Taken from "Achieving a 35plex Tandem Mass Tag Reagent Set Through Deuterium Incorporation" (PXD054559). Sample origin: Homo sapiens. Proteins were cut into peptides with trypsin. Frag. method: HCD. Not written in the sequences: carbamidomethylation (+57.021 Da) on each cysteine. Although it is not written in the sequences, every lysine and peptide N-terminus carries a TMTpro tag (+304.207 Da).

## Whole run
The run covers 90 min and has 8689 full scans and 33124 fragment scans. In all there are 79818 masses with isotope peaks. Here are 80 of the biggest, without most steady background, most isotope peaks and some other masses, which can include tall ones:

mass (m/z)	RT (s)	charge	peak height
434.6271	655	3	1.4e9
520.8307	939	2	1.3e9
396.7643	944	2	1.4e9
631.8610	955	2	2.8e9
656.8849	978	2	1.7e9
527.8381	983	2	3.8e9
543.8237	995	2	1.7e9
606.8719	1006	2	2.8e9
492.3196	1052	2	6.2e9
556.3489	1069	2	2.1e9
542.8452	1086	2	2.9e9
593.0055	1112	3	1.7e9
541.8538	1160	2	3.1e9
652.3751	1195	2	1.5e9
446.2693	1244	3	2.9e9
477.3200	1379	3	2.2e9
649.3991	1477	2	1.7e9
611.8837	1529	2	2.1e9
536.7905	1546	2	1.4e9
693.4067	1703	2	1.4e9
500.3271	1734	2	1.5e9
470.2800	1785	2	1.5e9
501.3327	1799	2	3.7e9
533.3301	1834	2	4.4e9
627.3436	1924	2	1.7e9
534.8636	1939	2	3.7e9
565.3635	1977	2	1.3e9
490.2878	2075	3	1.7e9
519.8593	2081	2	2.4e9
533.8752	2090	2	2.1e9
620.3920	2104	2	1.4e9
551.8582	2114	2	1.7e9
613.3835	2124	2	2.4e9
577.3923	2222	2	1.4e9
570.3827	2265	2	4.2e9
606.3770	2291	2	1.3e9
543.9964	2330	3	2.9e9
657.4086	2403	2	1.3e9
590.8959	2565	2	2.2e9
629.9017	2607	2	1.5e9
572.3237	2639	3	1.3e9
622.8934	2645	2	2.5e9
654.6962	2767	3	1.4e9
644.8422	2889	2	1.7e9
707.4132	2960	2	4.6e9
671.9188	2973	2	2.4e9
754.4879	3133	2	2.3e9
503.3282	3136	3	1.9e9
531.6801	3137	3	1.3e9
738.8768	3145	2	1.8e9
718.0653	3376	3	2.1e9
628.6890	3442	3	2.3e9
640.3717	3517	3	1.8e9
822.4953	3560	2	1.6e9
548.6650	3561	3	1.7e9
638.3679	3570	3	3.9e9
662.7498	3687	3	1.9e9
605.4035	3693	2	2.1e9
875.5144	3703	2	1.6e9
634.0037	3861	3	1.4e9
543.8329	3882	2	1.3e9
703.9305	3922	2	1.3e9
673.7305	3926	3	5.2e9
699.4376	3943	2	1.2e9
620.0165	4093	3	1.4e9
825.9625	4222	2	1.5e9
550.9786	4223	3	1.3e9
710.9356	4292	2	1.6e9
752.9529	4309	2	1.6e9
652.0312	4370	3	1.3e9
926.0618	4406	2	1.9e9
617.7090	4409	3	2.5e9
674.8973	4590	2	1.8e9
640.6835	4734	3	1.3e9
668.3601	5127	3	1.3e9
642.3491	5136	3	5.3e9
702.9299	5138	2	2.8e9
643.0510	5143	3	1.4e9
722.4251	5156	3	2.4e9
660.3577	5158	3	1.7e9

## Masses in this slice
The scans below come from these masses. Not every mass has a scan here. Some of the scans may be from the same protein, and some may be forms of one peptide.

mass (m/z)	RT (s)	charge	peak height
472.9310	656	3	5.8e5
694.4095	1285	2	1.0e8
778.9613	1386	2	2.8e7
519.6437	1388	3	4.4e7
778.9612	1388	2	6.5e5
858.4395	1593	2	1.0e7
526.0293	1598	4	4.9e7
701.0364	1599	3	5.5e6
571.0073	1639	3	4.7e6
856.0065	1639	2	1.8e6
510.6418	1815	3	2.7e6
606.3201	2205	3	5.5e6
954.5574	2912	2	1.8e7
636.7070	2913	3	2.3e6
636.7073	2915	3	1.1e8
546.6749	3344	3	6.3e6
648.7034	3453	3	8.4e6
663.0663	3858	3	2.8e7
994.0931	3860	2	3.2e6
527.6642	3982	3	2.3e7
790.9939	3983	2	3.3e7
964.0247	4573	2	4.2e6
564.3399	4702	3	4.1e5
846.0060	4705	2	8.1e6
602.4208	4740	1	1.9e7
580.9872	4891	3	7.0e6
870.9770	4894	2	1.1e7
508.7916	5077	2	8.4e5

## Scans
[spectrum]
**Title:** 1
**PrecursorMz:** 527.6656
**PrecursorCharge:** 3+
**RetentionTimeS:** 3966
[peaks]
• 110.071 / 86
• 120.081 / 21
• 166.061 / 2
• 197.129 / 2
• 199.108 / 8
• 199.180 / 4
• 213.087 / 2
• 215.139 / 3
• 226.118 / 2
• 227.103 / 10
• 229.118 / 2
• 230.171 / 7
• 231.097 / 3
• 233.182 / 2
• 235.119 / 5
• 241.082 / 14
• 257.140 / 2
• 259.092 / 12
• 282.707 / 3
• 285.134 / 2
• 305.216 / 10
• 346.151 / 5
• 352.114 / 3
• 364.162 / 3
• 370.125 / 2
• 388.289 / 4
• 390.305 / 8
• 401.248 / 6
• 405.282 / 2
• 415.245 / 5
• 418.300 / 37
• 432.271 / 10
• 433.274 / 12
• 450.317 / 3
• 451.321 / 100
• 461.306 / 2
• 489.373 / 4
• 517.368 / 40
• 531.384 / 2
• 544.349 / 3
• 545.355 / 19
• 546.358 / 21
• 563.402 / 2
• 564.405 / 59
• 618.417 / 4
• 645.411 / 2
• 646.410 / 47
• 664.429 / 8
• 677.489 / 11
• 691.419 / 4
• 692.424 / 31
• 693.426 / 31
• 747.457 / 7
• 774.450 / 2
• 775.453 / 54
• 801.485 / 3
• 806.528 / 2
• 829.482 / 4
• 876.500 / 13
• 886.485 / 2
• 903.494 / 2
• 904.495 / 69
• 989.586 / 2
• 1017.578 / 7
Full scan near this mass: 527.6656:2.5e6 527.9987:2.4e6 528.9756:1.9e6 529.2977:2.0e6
Assigned peaks: 451.321 -> y1, 564.405 -> y2, 282.707 -> y2(2+), 677.489 -> y3, 806.528 -> y4, 418.300 -> b1, 517.368 -> b2, 646.410 -> b3, 775.453 -> b4, 904.495 -> b5, 1017.578 -> b6, 886.485 -> b5-18, 390.305 -> a1, 489.373 -> a2, 618.417 -> a3, 747.457 -> a4, 876.500 -> a5, 989.586 -> a6, 229.118 -> int VE, 231.097 -> int EE-28, 241.082 -> int EE-18, 259.092 -> int EE, 305.216 -> whole tag
Proposed peptide: LVEEELLK (prob. 0.99)

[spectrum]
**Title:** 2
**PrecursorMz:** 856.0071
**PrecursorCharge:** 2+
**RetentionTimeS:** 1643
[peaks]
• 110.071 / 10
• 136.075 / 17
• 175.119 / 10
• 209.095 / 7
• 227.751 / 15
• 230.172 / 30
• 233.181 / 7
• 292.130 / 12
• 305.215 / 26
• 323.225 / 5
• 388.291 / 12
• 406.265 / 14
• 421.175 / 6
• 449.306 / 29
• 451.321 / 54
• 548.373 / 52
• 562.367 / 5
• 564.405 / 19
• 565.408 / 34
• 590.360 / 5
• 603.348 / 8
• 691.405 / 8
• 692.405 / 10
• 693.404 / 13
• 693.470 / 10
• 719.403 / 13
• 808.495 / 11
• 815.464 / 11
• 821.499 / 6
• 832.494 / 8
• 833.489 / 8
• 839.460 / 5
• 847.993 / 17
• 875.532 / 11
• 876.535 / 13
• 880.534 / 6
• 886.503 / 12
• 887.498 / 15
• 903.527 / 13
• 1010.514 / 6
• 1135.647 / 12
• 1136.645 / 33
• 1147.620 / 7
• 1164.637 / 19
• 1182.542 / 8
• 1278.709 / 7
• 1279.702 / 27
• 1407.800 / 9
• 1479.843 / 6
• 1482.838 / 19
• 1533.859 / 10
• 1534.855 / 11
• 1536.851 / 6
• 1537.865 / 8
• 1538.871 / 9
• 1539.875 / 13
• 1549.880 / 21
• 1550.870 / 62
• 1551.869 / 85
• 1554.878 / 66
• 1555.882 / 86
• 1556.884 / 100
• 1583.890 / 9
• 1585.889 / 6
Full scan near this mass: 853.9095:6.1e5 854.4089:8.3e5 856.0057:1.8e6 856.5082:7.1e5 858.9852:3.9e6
Assigned peaks: 451.321 -> y1, 548.373 -> y2, 808.495 -> y4, 590.360 -> b2, 719.403 -> b3, 832.494 -> b4, 903.527 -> b5, 815.464 -> b4-17, 886.503 -> b5-17, 562.367 -> a2, 691.405 -> a3, 875.532 -> a5, 136.075 -> Imm-Y, 305.215 -> whole tag
Proposed peptide: REELAPYPK (prob. 0.99)

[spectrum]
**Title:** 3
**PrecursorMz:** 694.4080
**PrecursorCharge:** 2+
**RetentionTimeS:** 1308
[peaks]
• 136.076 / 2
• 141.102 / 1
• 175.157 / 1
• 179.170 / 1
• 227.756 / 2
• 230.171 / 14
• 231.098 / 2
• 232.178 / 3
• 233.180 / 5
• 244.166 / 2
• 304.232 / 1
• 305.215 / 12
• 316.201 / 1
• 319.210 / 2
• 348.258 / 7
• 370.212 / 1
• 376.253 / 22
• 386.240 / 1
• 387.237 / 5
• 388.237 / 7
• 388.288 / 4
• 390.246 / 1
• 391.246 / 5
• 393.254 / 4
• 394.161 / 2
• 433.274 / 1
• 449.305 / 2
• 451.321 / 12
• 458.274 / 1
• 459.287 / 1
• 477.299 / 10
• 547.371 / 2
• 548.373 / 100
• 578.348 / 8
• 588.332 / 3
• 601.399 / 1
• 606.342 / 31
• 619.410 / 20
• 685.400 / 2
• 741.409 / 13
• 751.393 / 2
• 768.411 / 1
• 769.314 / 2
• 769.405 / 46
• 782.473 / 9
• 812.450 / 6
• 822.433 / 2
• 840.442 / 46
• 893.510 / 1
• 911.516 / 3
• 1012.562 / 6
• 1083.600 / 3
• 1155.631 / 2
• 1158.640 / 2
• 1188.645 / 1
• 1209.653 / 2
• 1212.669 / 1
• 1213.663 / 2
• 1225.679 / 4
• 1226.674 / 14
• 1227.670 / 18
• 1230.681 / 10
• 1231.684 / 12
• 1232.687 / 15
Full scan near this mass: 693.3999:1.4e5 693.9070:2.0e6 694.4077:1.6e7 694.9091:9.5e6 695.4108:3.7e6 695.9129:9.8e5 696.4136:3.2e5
Assigned peaks: 451.321 -> y1, 548.373 -> y2, 619.410 -> y3, 782.473 -> y4, 911.516 -> y5, 1012.562 -> y6, 376.253 -> b1, 477.299 -> b2, 606.342 -> b3, 769.405 -> b4, 840.442 -> b5, 601.399 -> y3-18, 893.510 -> y5-18, 459.287 -> b2-18, 588.332 -> b3-18, 751.393 -> b4-18, 822.433 -> b5-18, 348.258 -> a1, 449.305 -> a2, 578.348 -> a3, 741.409 -> a4, 812.450 -> a5, 685.400 -> parent-18(2+), 231.098 -> int TE, 394.161 -> int TEY, 136.076 -> Imm-Y, 305.215 -> whole tag
Proposed peptide: ATEYAPK (prob. 0.99)

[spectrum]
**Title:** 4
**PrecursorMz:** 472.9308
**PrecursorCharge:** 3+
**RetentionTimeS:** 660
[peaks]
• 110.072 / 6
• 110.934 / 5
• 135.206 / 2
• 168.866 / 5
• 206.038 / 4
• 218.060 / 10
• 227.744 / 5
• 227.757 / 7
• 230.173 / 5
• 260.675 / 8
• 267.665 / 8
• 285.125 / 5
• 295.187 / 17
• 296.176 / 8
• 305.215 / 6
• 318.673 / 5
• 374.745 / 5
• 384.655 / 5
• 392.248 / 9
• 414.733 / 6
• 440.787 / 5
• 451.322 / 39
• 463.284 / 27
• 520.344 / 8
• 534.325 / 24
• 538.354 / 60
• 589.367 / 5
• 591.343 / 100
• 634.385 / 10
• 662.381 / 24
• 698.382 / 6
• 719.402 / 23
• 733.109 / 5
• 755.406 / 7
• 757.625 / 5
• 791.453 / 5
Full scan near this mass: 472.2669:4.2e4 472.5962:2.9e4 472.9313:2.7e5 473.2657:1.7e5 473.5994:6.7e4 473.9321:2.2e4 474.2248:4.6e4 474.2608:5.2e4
Assigned peaks: 451.322 -> y1, 538.354 -> y2, 698.382 -> y3, 755.406 -> y4, 392.248 -> b1, 463.284 -> b2, 534.325 -> b3, 591.343 -> b4, 662.381 -> b5, 719.402 -> b6, 520.344 -> y2-18, 260.675 -> y2-18(2+), 634.385 -> a5, 218.060 -> int GC, 305.215 -> whole tag
Proposed peptide: SAAGAGCSK (prob. 0.99)

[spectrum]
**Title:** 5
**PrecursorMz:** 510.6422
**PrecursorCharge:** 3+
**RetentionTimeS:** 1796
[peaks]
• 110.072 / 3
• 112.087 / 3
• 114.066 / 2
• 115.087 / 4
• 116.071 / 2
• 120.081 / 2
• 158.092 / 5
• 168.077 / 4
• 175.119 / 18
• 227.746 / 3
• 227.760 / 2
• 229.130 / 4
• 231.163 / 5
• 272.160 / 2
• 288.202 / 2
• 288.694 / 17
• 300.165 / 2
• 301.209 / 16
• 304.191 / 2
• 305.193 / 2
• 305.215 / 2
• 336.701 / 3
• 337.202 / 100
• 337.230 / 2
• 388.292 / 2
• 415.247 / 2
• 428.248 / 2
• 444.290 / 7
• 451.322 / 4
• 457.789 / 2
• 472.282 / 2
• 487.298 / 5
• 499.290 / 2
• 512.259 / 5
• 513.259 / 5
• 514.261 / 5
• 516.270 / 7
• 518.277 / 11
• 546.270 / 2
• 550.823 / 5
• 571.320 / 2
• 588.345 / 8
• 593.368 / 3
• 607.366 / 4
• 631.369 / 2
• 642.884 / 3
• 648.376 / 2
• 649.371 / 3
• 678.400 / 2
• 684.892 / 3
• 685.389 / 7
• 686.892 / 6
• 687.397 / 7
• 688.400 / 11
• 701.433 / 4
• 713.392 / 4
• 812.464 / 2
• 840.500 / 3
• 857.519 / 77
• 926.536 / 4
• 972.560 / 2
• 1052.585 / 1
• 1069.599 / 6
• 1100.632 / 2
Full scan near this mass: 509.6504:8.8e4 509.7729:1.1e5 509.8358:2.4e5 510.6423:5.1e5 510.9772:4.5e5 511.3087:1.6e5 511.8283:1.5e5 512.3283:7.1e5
Assigned peaks: 175.119 -> y1, 487.298 -> y5, 588.345 -> y6, 701.433 -> y7, 857.519 -> y9, 972.560 -> y10, 1069.599 -> y11, 231.163 -> b1(2+), 337.202 -> b3(2+), 415.247 -> b5(2+), 1100.632 -> b8, 550.823 -> b8(2+), 607.366 -> b9(2+), 642.884 -> b10(2+), 678.400 -> b11(2+), 158.092 -> y1-17, 229.130 -> y2-17, 300.165 -> y3-17, 571.320 -> y6-17, 840.500 -> y9-17, 1052.585 -> y11-17, 713.392 -> b4-17, 812.464 -> b5-17, 272.160 -> int ITG, 112.087 -> Imm-R-17, 305.215 -> whole tag
Proposed peptide: RPN[+0.9840]GVITGLAAR (prob. 0.99)

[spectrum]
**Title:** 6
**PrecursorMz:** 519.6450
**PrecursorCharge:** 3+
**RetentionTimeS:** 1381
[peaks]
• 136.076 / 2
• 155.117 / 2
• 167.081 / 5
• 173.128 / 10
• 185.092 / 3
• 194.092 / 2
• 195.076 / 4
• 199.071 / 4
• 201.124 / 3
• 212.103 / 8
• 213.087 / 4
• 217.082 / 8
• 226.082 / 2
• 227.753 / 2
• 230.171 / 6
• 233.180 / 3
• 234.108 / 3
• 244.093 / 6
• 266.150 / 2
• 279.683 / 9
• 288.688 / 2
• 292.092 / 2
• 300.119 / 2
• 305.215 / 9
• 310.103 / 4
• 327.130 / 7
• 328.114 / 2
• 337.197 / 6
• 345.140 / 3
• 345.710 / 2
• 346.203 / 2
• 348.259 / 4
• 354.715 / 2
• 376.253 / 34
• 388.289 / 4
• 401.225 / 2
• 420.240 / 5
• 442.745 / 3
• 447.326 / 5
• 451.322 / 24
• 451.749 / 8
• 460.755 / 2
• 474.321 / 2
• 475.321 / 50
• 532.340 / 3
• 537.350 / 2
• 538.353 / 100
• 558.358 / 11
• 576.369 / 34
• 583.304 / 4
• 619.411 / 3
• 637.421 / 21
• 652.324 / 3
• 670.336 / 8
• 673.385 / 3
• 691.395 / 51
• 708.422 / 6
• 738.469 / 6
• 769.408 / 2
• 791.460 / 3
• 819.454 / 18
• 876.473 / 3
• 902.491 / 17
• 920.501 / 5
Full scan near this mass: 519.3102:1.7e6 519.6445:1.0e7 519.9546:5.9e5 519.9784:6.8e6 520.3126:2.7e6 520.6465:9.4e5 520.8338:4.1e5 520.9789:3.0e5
Assigned peaks: 451.322 -> y1, 538.353 -> y2, 637.421 -> y3, 738.469 -> y4, 376.253 -> b1, 475.321 -> b2, 576.369 -> b3, 691.395 -> b4, 819.454 -> b5, 920.501 -> b6, 619.411 -> y3-18, 558.358 -> b3-18, 673.385 -> b4-18, 902.491 -> b6-18, 348.259 -> a1, 447.326 -> a2, 791.460 -> a5, 173.128 -> int VT-28, 199.071 -> int TD-18, 201.124 -> int VT, 217.082 -> int TD, 244.093 -> int DQ, 327.130 -> int TDQ-18, 345.140 -> int TDQ, 305.215 -> whole tag
Proposed peptide: AVTDQTVSK (prob. 0.99)

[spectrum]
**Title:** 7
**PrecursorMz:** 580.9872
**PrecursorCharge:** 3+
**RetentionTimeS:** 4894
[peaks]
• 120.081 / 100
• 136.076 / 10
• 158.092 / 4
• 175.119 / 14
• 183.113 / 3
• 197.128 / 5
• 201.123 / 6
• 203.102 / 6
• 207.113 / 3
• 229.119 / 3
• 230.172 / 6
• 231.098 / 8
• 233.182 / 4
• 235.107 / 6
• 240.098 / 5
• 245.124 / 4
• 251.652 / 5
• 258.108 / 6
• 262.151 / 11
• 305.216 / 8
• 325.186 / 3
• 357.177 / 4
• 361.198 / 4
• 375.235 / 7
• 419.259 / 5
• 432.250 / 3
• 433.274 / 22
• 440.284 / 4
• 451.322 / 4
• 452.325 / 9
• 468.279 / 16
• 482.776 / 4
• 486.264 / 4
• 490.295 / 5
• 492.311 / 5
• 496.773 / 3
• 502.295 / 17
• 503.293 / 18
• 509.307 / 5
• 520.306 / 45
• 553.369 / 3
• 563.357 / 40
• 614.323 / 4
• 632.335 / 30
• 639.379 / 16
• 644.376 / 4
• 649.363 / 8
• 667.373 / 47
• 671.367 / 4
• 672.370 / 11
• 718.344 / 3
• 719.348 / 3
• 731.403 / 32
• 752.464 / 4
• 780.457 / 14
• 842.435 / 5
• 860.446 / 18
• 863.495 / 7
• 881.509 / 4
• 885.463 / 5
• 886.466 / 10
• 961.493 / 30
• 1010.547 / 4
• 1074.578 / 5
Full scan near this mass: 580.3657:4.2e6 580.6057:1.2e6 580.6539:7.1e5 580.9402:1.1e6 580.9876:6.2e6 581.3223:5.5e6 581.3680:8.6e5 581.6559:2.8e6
Assigned peaks: 175.119 -> y1, 262.151 -> y2, 375.235 -> y3, 503.293 -> y4, 632.335 -> y5, 731.403 -> y6, 860.446 -> y7, 961.493 -> y8, 1074.578 -> y9, 433.274 -> b1, 520.306 -> b2, 667.373 -> b3, 780.457 -> b4, 881.509 -> b5, 1010.547 -> b6, 158.092 -> y1-17, 245.124 -> y2-17, 486.264 -> y4-17, 614.323 -> y5-18, 842.435 -> y7-18, 502.295 -> b2-18, 649.363 -> b3-18, 863.495 -> b5-18, 492.311 -> a2, 639.379 -> a3, 752.464 -> a4, 183.113 -> int LS-18, 201.123 -> int LS, 203.102 -> int TE-28, 207.113 -> int SF-28, 229.119 -> int EV, 231.098 -> int TE, 235.107 -> int SF, 240.098 -> int EQ-18, 258.108 -> int EQ, 357.177 -> int VEQ, 120.081 -> Imm-F, 305.216 -> whole tag
Proposed peptide: QSFLTEVEQLSR (prob. 0.99)

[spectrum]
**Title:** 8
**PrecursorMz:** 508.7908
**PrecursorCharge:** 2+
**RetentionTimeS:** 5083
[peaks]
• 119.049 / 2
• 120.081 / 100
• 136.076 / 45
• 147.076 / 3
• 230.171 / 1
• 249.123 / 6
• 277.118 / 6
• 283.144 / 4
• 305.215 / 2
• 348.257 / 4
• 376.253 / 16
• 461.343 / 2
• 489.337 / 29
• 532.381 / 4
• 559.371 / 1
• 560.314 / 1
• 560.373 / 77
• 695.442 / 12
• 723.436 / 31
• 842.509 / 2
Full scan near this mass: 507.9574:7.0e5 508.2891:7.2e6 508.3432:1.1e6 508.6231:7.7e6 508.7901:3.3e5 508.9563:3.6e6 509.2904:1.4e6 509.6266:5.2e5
Assigned peaks: none
Proposed peptide: no peptide assigned

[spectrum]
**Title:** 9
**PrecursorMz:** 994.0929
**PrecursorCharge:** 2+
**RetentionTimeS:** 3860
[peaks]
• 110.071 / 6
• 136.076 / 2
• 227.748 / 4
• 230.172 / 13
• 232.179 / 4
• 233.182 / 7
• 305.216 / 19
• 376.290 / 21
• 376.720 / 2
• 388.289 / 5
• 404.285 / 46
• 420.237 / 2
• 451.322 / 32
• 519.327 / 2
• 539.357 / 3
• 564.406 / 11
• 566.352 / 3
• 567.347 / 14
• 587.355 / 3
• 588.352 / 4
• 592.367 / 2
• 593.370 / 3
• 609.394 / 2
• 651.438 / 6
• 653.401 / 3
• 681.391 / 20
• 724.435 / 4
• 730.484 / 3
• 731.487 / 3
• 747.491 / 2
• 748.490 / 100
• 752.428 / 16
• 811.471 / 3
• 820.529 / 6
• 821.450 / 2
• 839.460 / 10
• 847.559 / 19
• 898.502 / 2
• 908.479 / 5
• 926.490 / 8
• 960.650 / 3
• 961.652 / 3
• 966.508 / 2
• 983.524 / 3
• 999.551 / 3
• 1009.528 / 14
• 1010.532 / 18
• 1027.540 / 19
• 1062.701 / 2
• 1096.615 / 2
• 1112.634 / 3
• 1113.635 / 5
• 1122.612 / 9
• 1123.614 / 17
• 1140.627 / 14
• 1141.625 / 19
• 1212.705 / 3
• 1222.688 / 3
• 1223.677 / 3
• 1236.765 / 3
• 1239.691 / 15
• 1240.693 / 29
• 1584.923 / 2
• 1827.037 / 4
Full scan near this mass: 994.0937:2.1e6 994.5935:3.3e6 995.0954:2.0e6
Assigned peaks: 451.322 -> y1, 564.406 -> y2, 651.438 -> y3, 748.490 -> y4, 847.559 -> y5, 960.650 -> y6, 404.285 -> b1, 567.347 -> b2, 681.391 -> b3, 752.428 -> b4, 839.460 -> b5, 926.490 -> b6, 1027.540 -> b7, 1140.627 -> b8, 1239.691 -> b9, 730.484 -> y4-18, 566.352 -> y8-17(2+), 821.450 -> b5-18, 908.479 -> b6-18, 1009.528 -> b7-18, 1122.612 -> b8-18, 376.290 -> a1, 539.357 -> a2, 653.401 -> a3, 724.435 -> a4, 898.502 -> a6, 999.551 -> a7, 1112.634 -> a8, 136.076 -> Imm-Y, 305.216 -> whole tag, 961.652 -> y6 iso1, 1141.625 -> b8 iso1
Proposed peptide: VYNASSTIVPSLK (prob. 0.99)

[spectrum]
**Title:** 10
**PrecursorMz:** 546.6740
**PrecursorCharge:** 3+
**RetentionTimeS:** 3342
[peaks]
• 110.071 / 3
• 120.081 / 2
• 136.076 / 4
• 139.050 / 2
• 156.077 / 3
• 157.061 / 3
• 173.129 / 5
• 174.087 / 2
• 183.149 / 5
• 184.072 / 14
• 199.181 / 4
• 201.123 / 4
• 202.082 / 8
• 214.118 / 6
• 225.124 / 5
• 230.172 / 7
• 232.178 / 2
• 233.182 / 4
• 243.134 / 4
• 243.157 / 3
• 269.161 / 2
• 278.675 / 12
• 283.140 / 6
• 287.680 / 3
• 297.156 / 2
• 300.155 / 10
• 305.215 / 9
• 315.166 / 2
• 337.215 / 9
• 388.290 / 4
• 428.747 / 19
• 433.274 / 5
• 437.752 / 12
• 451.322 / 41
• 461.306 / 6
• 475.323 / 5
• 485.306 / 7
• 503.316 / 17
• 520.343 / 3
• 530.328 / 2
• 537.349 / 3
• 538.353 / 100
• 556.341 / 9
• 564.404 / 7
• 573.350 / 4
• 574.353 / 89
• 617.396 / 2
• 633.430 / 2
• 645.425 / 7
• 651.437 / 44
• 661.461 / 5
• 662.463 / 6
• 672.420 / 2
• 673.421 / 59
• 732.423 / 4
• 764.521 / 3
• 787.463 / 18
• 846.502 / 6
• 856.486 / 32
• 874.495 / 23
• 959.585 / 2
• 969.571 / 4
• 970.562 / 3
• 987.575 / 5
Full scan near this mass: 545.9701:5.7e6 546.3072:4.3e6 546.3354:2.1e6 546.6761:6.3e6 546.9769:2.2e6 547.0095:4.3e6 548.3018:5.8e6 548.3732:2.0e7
Assigned peaks: 451.322 -> y1, 538.353 -> y2, 651.437 -> y3, 764.521 -> y4, 503.316 -> b2, 574.353 -> b3, 673.421 -> b4, 787.463 -> b5, 874.495 -> b6, 987.575 -> b7, 520.343 -> y2-18, 633.430 -> y3-18, 485.306 -> b2-18, 556.341 -> b3-18, 856.486 -> b6-18, 969.571 -> b7-18, 970.562 -> b7-17, 475.323 -> a2, 645.425 -> a4, 846.502 -> a6, 959.585 -> a7, 173.129 -> int SL-28, 174.087 -> int NS-28, 184.072 -> int NS-18, 201.123 -> int SL, 202.082 -> int NS, 214.118 -> int VN, 297.156 -> int NSL-18, 315.166 -> int NSL, 305.215 -> whole tag
Proposed peptide: PTAVNSLISK (prob. 0.99)

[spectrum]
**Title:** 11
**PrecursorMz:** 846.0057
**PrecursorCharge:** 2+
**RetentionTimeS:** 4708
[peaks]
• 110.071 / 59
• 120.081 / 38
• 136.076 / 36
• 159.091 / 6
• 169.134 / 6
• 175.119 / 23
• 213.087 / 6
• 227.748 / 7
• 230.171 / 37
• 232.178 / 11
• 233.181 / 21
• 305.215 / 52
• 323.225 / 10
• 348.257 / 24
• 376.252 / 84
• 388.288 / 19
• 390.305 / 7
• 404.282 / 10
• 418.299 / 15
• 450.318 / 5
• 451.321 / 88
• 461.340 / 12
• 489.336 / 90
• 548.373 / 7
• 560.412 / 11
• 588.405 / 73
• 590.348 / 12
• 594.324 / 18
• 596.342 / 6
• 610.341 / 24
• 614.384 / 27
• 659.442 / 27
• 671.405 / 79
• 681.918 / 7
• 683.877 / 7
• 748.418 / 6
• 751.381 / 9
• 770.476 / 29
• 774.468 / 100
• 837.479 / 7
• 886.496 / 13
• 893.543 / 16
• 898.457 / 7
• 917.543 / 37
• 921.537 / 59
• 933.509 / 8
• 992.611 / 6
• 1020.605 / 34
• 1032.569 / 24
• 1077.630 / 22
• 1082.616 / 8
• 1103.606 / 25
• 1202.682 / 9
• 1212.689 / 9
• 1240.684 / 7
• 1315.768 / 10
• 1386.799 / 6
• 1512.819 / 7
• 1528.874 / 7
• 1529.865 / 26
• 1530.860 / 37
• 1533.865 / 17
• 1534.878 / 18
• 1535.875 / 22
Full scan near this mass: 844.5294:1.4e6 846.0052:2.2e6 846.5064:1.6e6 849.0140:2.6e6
Assigned peaks: 451.321 -> y1, 614.384 -> y2, 671.405 -> y3, 770.476 -> y4, 917.543 -> y5, 1032.569 -> y6, 1103.606 -> y7, 1202.682 -> y8, 1315.768 -> y9, 376.252 -> b1, 489.336 -> b2, 588.405 -> b3, 659.442 -> b4, 774.468 -> b5, 921.537 -> b6, 1020.605 -> b7, 1077.630 -> b8, 1240.684 -> b9, 348.257 -> a1, 461.340 -> a2, 560.412 -> a3, 893.543 -> a6, 992.611 -> a7, 1212.689 -> a9, 120.081 -> Imm-F, 136.076 -> Imm-Y, 305.215 -> whole tag
Proposed peptide: ALVADFVGYK (prob. 0.99)

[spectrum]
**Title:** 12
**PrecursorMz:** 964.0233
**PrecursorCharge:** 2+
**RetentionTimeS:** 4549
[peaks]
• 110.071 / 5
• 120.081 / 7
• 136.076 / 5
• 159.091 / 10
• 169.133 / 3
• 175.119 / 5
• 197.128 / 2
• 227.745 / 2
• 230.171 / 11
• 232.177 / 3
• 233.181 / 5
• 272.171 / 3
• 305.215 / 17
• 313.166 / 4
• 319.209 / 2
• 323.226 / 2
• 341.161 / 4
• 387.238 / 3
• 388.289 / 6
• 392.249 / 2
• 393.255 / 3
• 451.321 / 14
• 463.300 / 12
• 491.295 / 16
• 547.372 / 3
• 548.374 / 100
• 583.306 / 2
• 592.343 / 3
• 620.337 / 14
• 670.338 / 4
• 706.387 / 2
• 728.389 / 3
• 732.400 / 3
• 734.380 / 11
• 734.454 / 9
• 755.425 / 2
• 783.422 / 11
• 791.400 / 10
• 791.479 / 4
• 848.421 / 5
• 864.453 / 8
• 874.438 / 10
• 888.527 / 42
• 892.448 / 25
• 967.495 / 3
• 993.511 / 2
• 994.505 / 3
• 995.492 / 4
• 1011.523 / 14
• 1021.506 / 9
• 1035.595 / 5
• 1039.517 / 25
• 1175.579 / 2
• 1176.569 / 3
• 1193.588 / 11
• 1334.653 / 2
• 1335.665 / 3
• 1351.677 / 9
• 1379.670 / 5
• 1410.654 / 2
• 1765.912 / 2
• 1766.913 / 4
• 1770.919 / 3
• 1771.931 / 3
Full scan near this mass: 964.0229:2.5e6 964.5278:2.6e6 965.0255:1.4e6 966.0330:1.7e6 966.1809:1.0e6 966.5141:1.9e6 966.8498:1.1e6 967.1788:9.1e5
Assigned peaks: 451.321 -> y1, 548.374 -> y2, 734.454 -> y3, 791.479 -> y4, 888.527 -> y5, 1035.595 -> y6, 491.295 -> b1, 620.337 -> b2, 734.380 -> b3, 791.400 -> b4, 892.448 -> b5, 1039.517 -> b6, 1193.588 -> b8, 1379.670 -> b9, 874.438 -> b5-18, 1021.506 -> b6-18, 1175.579 -> b8-18, 1176.569 -> b8-17, 463.300 -> a1, 592.343 -> a2, 706.387 -> a3, 864.453 -> a5, 1011.523 -> a6, 1351.677 -> a9, 341.161 -> int PGW, 120.081 -> Imm-F, 159.091 -> Imm-W, 305.215 -> whole tag
Proposed peptide: WENGTFPGWPK (prob. 0.99)

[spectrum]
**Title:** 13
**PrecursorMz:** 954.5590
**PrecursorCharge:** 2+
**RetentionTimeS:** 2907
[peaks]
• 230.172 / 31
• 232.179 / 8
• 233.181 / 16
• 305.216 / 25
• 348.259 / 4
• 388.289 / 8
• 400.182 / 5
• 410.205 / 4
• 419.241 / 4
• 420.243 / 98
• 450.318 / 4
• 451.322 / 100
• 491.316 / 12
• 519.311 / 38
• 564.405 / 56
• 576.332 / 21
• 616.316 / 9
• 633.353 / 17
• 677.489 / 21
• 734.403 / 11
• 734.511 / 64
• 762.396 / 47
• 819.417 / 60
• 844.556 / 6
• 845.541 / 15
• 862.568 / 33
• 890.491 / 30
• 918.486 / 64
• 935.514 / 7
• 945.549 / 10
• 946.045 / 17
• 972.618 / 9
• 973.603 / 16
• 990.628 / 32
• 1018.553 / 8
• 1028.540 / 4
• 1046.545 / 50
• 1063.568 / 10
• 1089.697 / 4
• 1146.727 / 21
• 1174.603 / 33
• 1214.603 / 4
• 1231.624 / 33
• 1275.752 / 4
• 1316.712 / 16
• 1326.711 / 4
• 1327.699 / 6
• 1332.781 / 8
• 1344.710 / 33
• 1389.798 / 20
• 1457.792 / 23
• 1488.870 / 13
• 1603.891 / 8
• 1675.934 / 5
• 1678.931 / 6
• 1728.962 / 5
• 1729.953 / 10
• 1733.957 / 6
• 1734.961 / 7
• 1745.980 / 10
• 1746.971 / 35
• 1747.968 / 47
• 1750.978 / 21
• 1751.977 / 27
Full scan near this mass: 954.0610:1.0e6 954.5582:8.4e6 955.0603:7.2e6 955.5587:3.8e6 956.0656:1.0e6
Assigned peaks: 451.322 -> y1, 564.405 -> y2, 677.489 -> y3, 734.511 -> y4, 862.568 -> y5, 990.628 -> y6, 1089.697 -> y7, 1146.727 -> y8, 1275.752 -> y9, 1332.781 -> y10, 1389.798 -> y11, 1488.870 -> y12, 420.243 -> b1, 519.311 -> b2, 576.332 -> b3, 633.353 -> b4, 762.396 -> b5, 819.417 -> b6, 918.486 -> b7, 1046.545 -> b8, 1174.603 -> b9, 1231.624 -> b10, 1344.710 -> b11, 1457.792 -> b12, 845.541 -> y5-17, 973.603 -> y6-17, 1028.540 -> b8-18, 1214.603 -> b10-17, 491.316 -> a2, 734.403 -> a5, 890.491 -> a7, 1018.553 -> a8, 1316.712 -> a11, 945.549 -> parent-18(2+), 946.045 -> parent-17(2+), 305.216 -> whole tag
Proposed peptide: DVGGEGVQQGLLK (prob. 0.99)

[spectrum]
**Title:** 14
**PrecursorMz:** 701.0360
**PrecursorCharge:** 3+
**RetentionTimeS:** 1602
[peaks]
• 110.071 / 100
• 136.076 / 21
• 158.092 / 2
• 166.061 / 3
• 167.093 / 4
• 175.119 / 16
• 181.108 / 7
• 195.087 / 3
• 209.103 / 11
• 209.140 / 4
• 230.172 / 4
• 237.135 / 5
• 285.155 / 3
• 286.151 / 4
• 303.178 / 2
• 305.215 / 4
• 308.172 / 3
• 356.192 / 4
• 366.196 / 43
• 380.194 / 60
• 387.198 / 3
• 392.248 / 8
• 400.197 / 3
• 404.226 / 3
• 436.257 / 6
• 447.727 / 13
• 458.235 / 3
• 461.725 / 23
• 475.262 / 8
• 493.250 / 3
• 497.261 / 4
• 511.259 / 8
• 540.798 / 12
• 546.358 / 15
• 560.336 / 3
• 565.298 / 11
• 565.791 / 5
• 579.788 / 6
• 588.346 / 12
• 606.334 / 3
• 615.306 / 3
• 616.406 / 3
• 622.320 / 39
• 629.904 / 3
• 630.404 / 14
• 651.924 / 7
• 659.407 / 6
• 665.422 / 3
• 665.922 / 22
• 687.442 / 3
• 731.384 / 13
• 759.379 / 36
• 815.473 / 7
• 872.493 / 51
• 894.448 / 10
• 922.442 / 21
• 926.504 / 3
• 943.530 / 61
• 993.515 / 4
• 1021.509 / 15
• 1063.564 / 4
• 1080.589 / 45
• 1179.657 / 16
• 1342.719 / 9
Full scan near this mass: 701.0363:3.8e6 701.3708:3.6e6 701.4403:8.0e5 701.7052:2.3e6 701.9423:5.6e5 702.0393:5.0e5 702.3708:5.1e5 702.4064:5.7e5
Assigned peaks: 175.119 -> y1, 303.178 -> y2, 404.226 -> y3, 475.262 -> y4, 588.346 -> y5, 815.473 -> y7, 872.493 -> y8, 943.530 -> y9, 1080.589 -> y10, 540.798 -> y10(2+), 1179.657 -> y11, 1342.719 -> y12, 436.257 -> b1, 565.298 -> b2, 622.320 -> b3, 759.379 -> b4, 380.194 -> b4(2+), 922.442 -> b5, 461.725 -> b5(2+), 1021.509 -> b6, 511.259 -> b6(2+), 579.788 -> b7(2+), 615.306 -> b8(2+), 158.092 -> y1-17, 286.151 -> y2-17, 387.198 -> y3-17, 458.235 -> y4-17, 926.504 -> y9-17, 1063.564 -> y10-17, 731.384 -> y13-18(2+), 894.448 -> a5, 993.515 -> a6, 167.093 -> int GH-28, 181.108 -> int HA-28, 195.087 -> int GH, 209.103 -> int HA, 209.140 -> int VH-28, 237.135 -> int VH, 285.155 -> int GNI, 308.172 -> int VHA, 356.192 -> int AGNI, 400.197 -> int HYV, 110.071 -> Imm-H, 136.076 -> Imm-Y, 305.215 -> whole tag
Proposed peptide: MEGHYVHAGNIIATQR (prob. 0.99)

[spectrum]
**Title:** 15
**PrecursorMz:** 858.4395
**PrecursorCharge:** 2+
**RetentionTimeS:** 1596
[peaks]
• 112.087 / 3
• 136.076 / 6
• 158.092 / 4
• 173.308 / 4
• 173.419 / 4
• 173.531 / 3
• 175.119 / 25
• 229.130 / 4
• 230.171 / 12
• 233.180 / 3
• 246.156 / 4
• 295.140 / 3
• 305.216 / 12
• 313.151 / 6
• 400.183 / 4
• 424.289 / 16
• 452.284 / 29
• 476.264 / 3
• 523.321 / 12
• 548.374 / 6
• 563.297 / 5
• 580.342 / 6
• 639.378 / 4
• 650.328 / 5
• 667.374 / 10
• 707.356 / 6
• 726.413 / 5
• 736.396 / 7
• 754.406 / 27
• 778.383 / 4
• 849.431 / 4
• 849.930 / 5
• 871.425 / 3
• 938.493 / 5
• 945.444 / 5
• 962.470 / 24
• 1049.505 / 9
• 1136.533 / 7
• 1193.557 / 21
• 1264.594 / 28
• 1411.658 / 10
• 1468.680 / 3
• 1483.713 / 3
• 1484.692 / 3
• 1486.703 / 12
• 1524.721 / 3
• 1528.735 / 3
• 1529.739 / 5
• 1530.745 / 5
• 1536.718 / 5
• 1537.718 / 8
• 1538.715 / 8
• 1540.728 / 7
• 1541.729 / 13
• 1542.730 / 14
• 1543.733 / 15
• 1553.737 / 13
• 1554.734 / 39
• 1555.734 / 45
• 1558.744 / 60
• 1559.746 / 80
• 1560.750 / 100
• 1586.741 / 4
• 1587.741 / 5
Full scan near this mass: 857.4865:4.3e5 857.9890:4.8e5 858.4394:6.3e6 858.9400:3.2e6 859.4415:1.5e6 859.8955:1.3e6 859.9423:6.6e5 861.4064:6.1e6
Assigned peaks: 175.119 -> y1, 246.156 -> y2, 476.264 -> y4, 563.297 -> y5, 650.328 -> y6, 778.383 -> y7, 962.470 -> y9, 1049.505 -> y10, 1136.533 -> y11, 1193.557 -> y12, 1264.594 -> y13, 452.284 -> b1, 523.321 -> b2, 580.342 -> b3, 667.374 -> b4, 754.406 -> b5, 938.493 -> b7, 158.092 -> y1-17, 229.130 -> y2-17, 945.444 -> y9-17, 736.396 -> b5-18, 1524.721 -> b13-17, 424.289 -> a1, 639.378 -> a4, 726.413 -> a5, 849.431 -> parent-18(2+), 849.930 -> parent-17(2+), 295.140 -> int PSQ-18, 313.151 -> int PSQ, 400.183 -> int SPSQ, 112.087 -> Imm-R-17, 305.216 -> whole tag
Proposed peptide: FAGSSPSQSSMVAR (prob. 0.99)

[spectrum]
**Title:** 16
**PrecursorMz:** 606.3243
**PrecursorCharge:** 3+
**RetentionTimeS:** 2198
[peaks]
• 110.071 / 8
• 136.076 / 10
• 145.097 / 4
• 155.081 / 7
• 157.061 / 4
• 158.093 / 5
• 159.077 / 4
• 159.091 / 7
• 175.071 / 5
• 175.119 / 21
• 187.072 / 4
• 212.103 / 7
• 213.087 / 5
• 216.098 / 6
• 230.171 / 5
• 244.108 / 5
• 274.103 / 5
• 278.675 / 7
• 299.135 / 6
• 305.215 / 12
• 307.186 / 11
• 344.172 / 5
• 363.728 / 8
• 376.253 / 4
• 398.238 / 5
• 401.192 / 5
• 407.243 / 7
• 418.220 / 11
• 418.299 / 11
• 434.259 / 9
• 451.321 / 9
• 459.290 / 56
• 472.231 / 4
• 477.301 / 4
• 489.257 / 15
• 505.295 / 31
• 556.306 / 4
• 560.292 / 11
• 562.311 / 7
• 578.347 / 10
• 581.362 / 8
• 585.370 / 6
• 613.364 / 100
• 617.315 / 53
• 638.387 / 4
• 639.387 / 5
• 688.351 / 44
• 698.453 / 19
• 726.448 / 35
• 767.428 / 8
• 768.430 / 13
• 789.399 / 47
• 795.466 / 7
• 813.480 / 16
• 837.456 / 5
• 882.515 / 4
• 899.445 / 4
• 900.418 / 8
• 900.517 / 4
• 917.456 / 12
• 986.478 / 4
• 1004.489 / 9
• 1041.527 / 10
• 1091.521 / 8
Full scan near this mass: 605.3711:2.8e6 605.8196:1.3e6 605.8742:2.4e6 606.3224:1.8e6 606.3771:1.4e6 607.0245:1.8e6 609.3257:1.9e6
Assigned peaks: 175.119 -> y1, 418.220 -> y3, 489.257 -> y4, 560.292 -> y5, 617.315 -> y6, 688.351 -> y7, 789.399 -> y8, 917.456 -> y9, 1004.489 -> y10, 1091.521 -> y11, 459.290 -> b2, 613.364 -> b4, 726.448 -> b5, 813.480 -> b6, 900.517 -> b7, 158.093 -> y1-17, 344.172 -> y2-17, 401.192 -> y3-17, 472.231 -> y4-17, 899.445 -> y9-18, 986.478 -> y10-18, 795.466 -> b6-18, 585.370 -> a4, 698.453 -> a5, 155.081 -> int GP, 157.061 -> int SS-18, 175.071 -> int SS, 212.103 -> int GPG, 216.098 -> int SQ, 244.108 -> int GW, 159.091 -> Imm-W, 305.215 -> whole tag
Proposed peptide: PGPGLSSQTAGAAGWR (prob. 0.99)

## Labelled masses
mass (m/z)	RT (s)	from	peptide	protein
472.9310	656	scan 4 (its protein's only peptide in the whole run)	SAAGAGCSK	MRM3 (rests on one peptide)
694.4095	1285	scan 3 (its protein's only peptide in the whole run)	ATEYAPK	MRPS31 (rests on one peptide)
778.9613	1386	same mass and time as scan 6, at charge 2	AVTDQTVSK	COIL
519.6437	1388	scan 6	AVTDQTVSK	COIL
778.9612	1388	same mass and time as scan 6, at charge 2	AVTDQTVSK	COIL
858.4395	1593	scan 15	FAGSSPSQSSMVAR	IRAK1
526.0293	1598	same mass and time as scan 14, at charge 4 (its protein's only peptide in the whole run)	MEGHYVHAGNIIATQR	MRPL27 (rests on one peptide)
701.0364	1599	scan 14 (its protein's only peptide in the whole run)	MEGHYVHAGNIIATQR	MRPL27 (rests on one peptide)
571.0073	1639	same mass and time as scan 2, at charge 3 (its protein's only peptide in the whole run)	REELAPYPK	PQBP1 (rests on one peptide)
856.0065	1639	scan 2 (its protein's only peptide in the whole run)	REELAPYPK	PQBP1 (rests on one peptide)
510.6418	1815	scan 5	RPN[+0.9840]GVITGLAAR	FYTTD1
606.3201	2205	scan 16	PGPGLSSQTAGAAGWR	COIL
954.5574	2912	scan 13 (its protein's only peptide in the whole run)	DVGGEGVQQGLLK	CLPX (rests on one peptide)
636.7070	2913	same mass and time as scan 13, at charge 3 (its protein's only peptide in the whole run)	DVGGEGVQQGLLK	CLPX (rests on one peptide)
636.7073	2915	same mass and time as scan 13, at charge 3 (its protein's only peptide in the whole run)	DVGGEGVQQGLLK	CLPX (rests on one peptide)
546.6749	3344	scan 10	PTAVNSLISK	UFL1
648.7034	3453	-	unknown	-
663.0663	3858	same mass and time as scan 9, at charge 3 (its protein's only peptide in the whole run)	VYNASSTIVPSLK	AAAS (rests on one peptide)
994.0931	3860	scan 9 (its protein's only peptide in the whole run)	VYNASSTIVPSLK	AAAS (rests on one peptide)
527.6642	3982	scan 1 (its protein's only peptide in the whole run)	LVEEELLK	HIRIP3 (rests on one peptide)
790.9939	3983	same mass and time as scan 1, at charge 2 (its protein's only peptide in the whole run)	LVEEELLK	HIRIP3 (rests on one peptide)
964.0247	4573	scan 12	WENGTFPGWPK	SF3A3
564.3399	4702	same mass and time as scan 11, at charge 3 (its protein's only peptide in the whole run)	ALVADFVGYK	BCL2L2 (or a close relative) (rests on one peptide)
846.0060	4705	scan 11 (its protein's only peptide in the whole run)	ALVADFVGYK	BCL2L2 (or a close relative) (rests on one peptide)
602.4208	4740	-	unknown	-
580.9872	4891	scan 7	QSFLTEVEQLSR	IRAK1
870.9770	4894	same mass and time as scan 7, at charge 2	QSFLTEVEQLSR	IRAK1
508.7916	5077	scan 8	unknown	-

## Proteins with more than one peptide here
- Scans 6 and 16: 2 peptides of Coilin (COIL, P38432). These scans cover residues 152-160 and 353-368 of its 576 residues.
- Scans 7 and 15: 2 peptides of Interleukin-1 receptor-associated kinase 1 (IRAK1, P51617). These scans cover residues 254-265 and 367-380 of its 712 residues.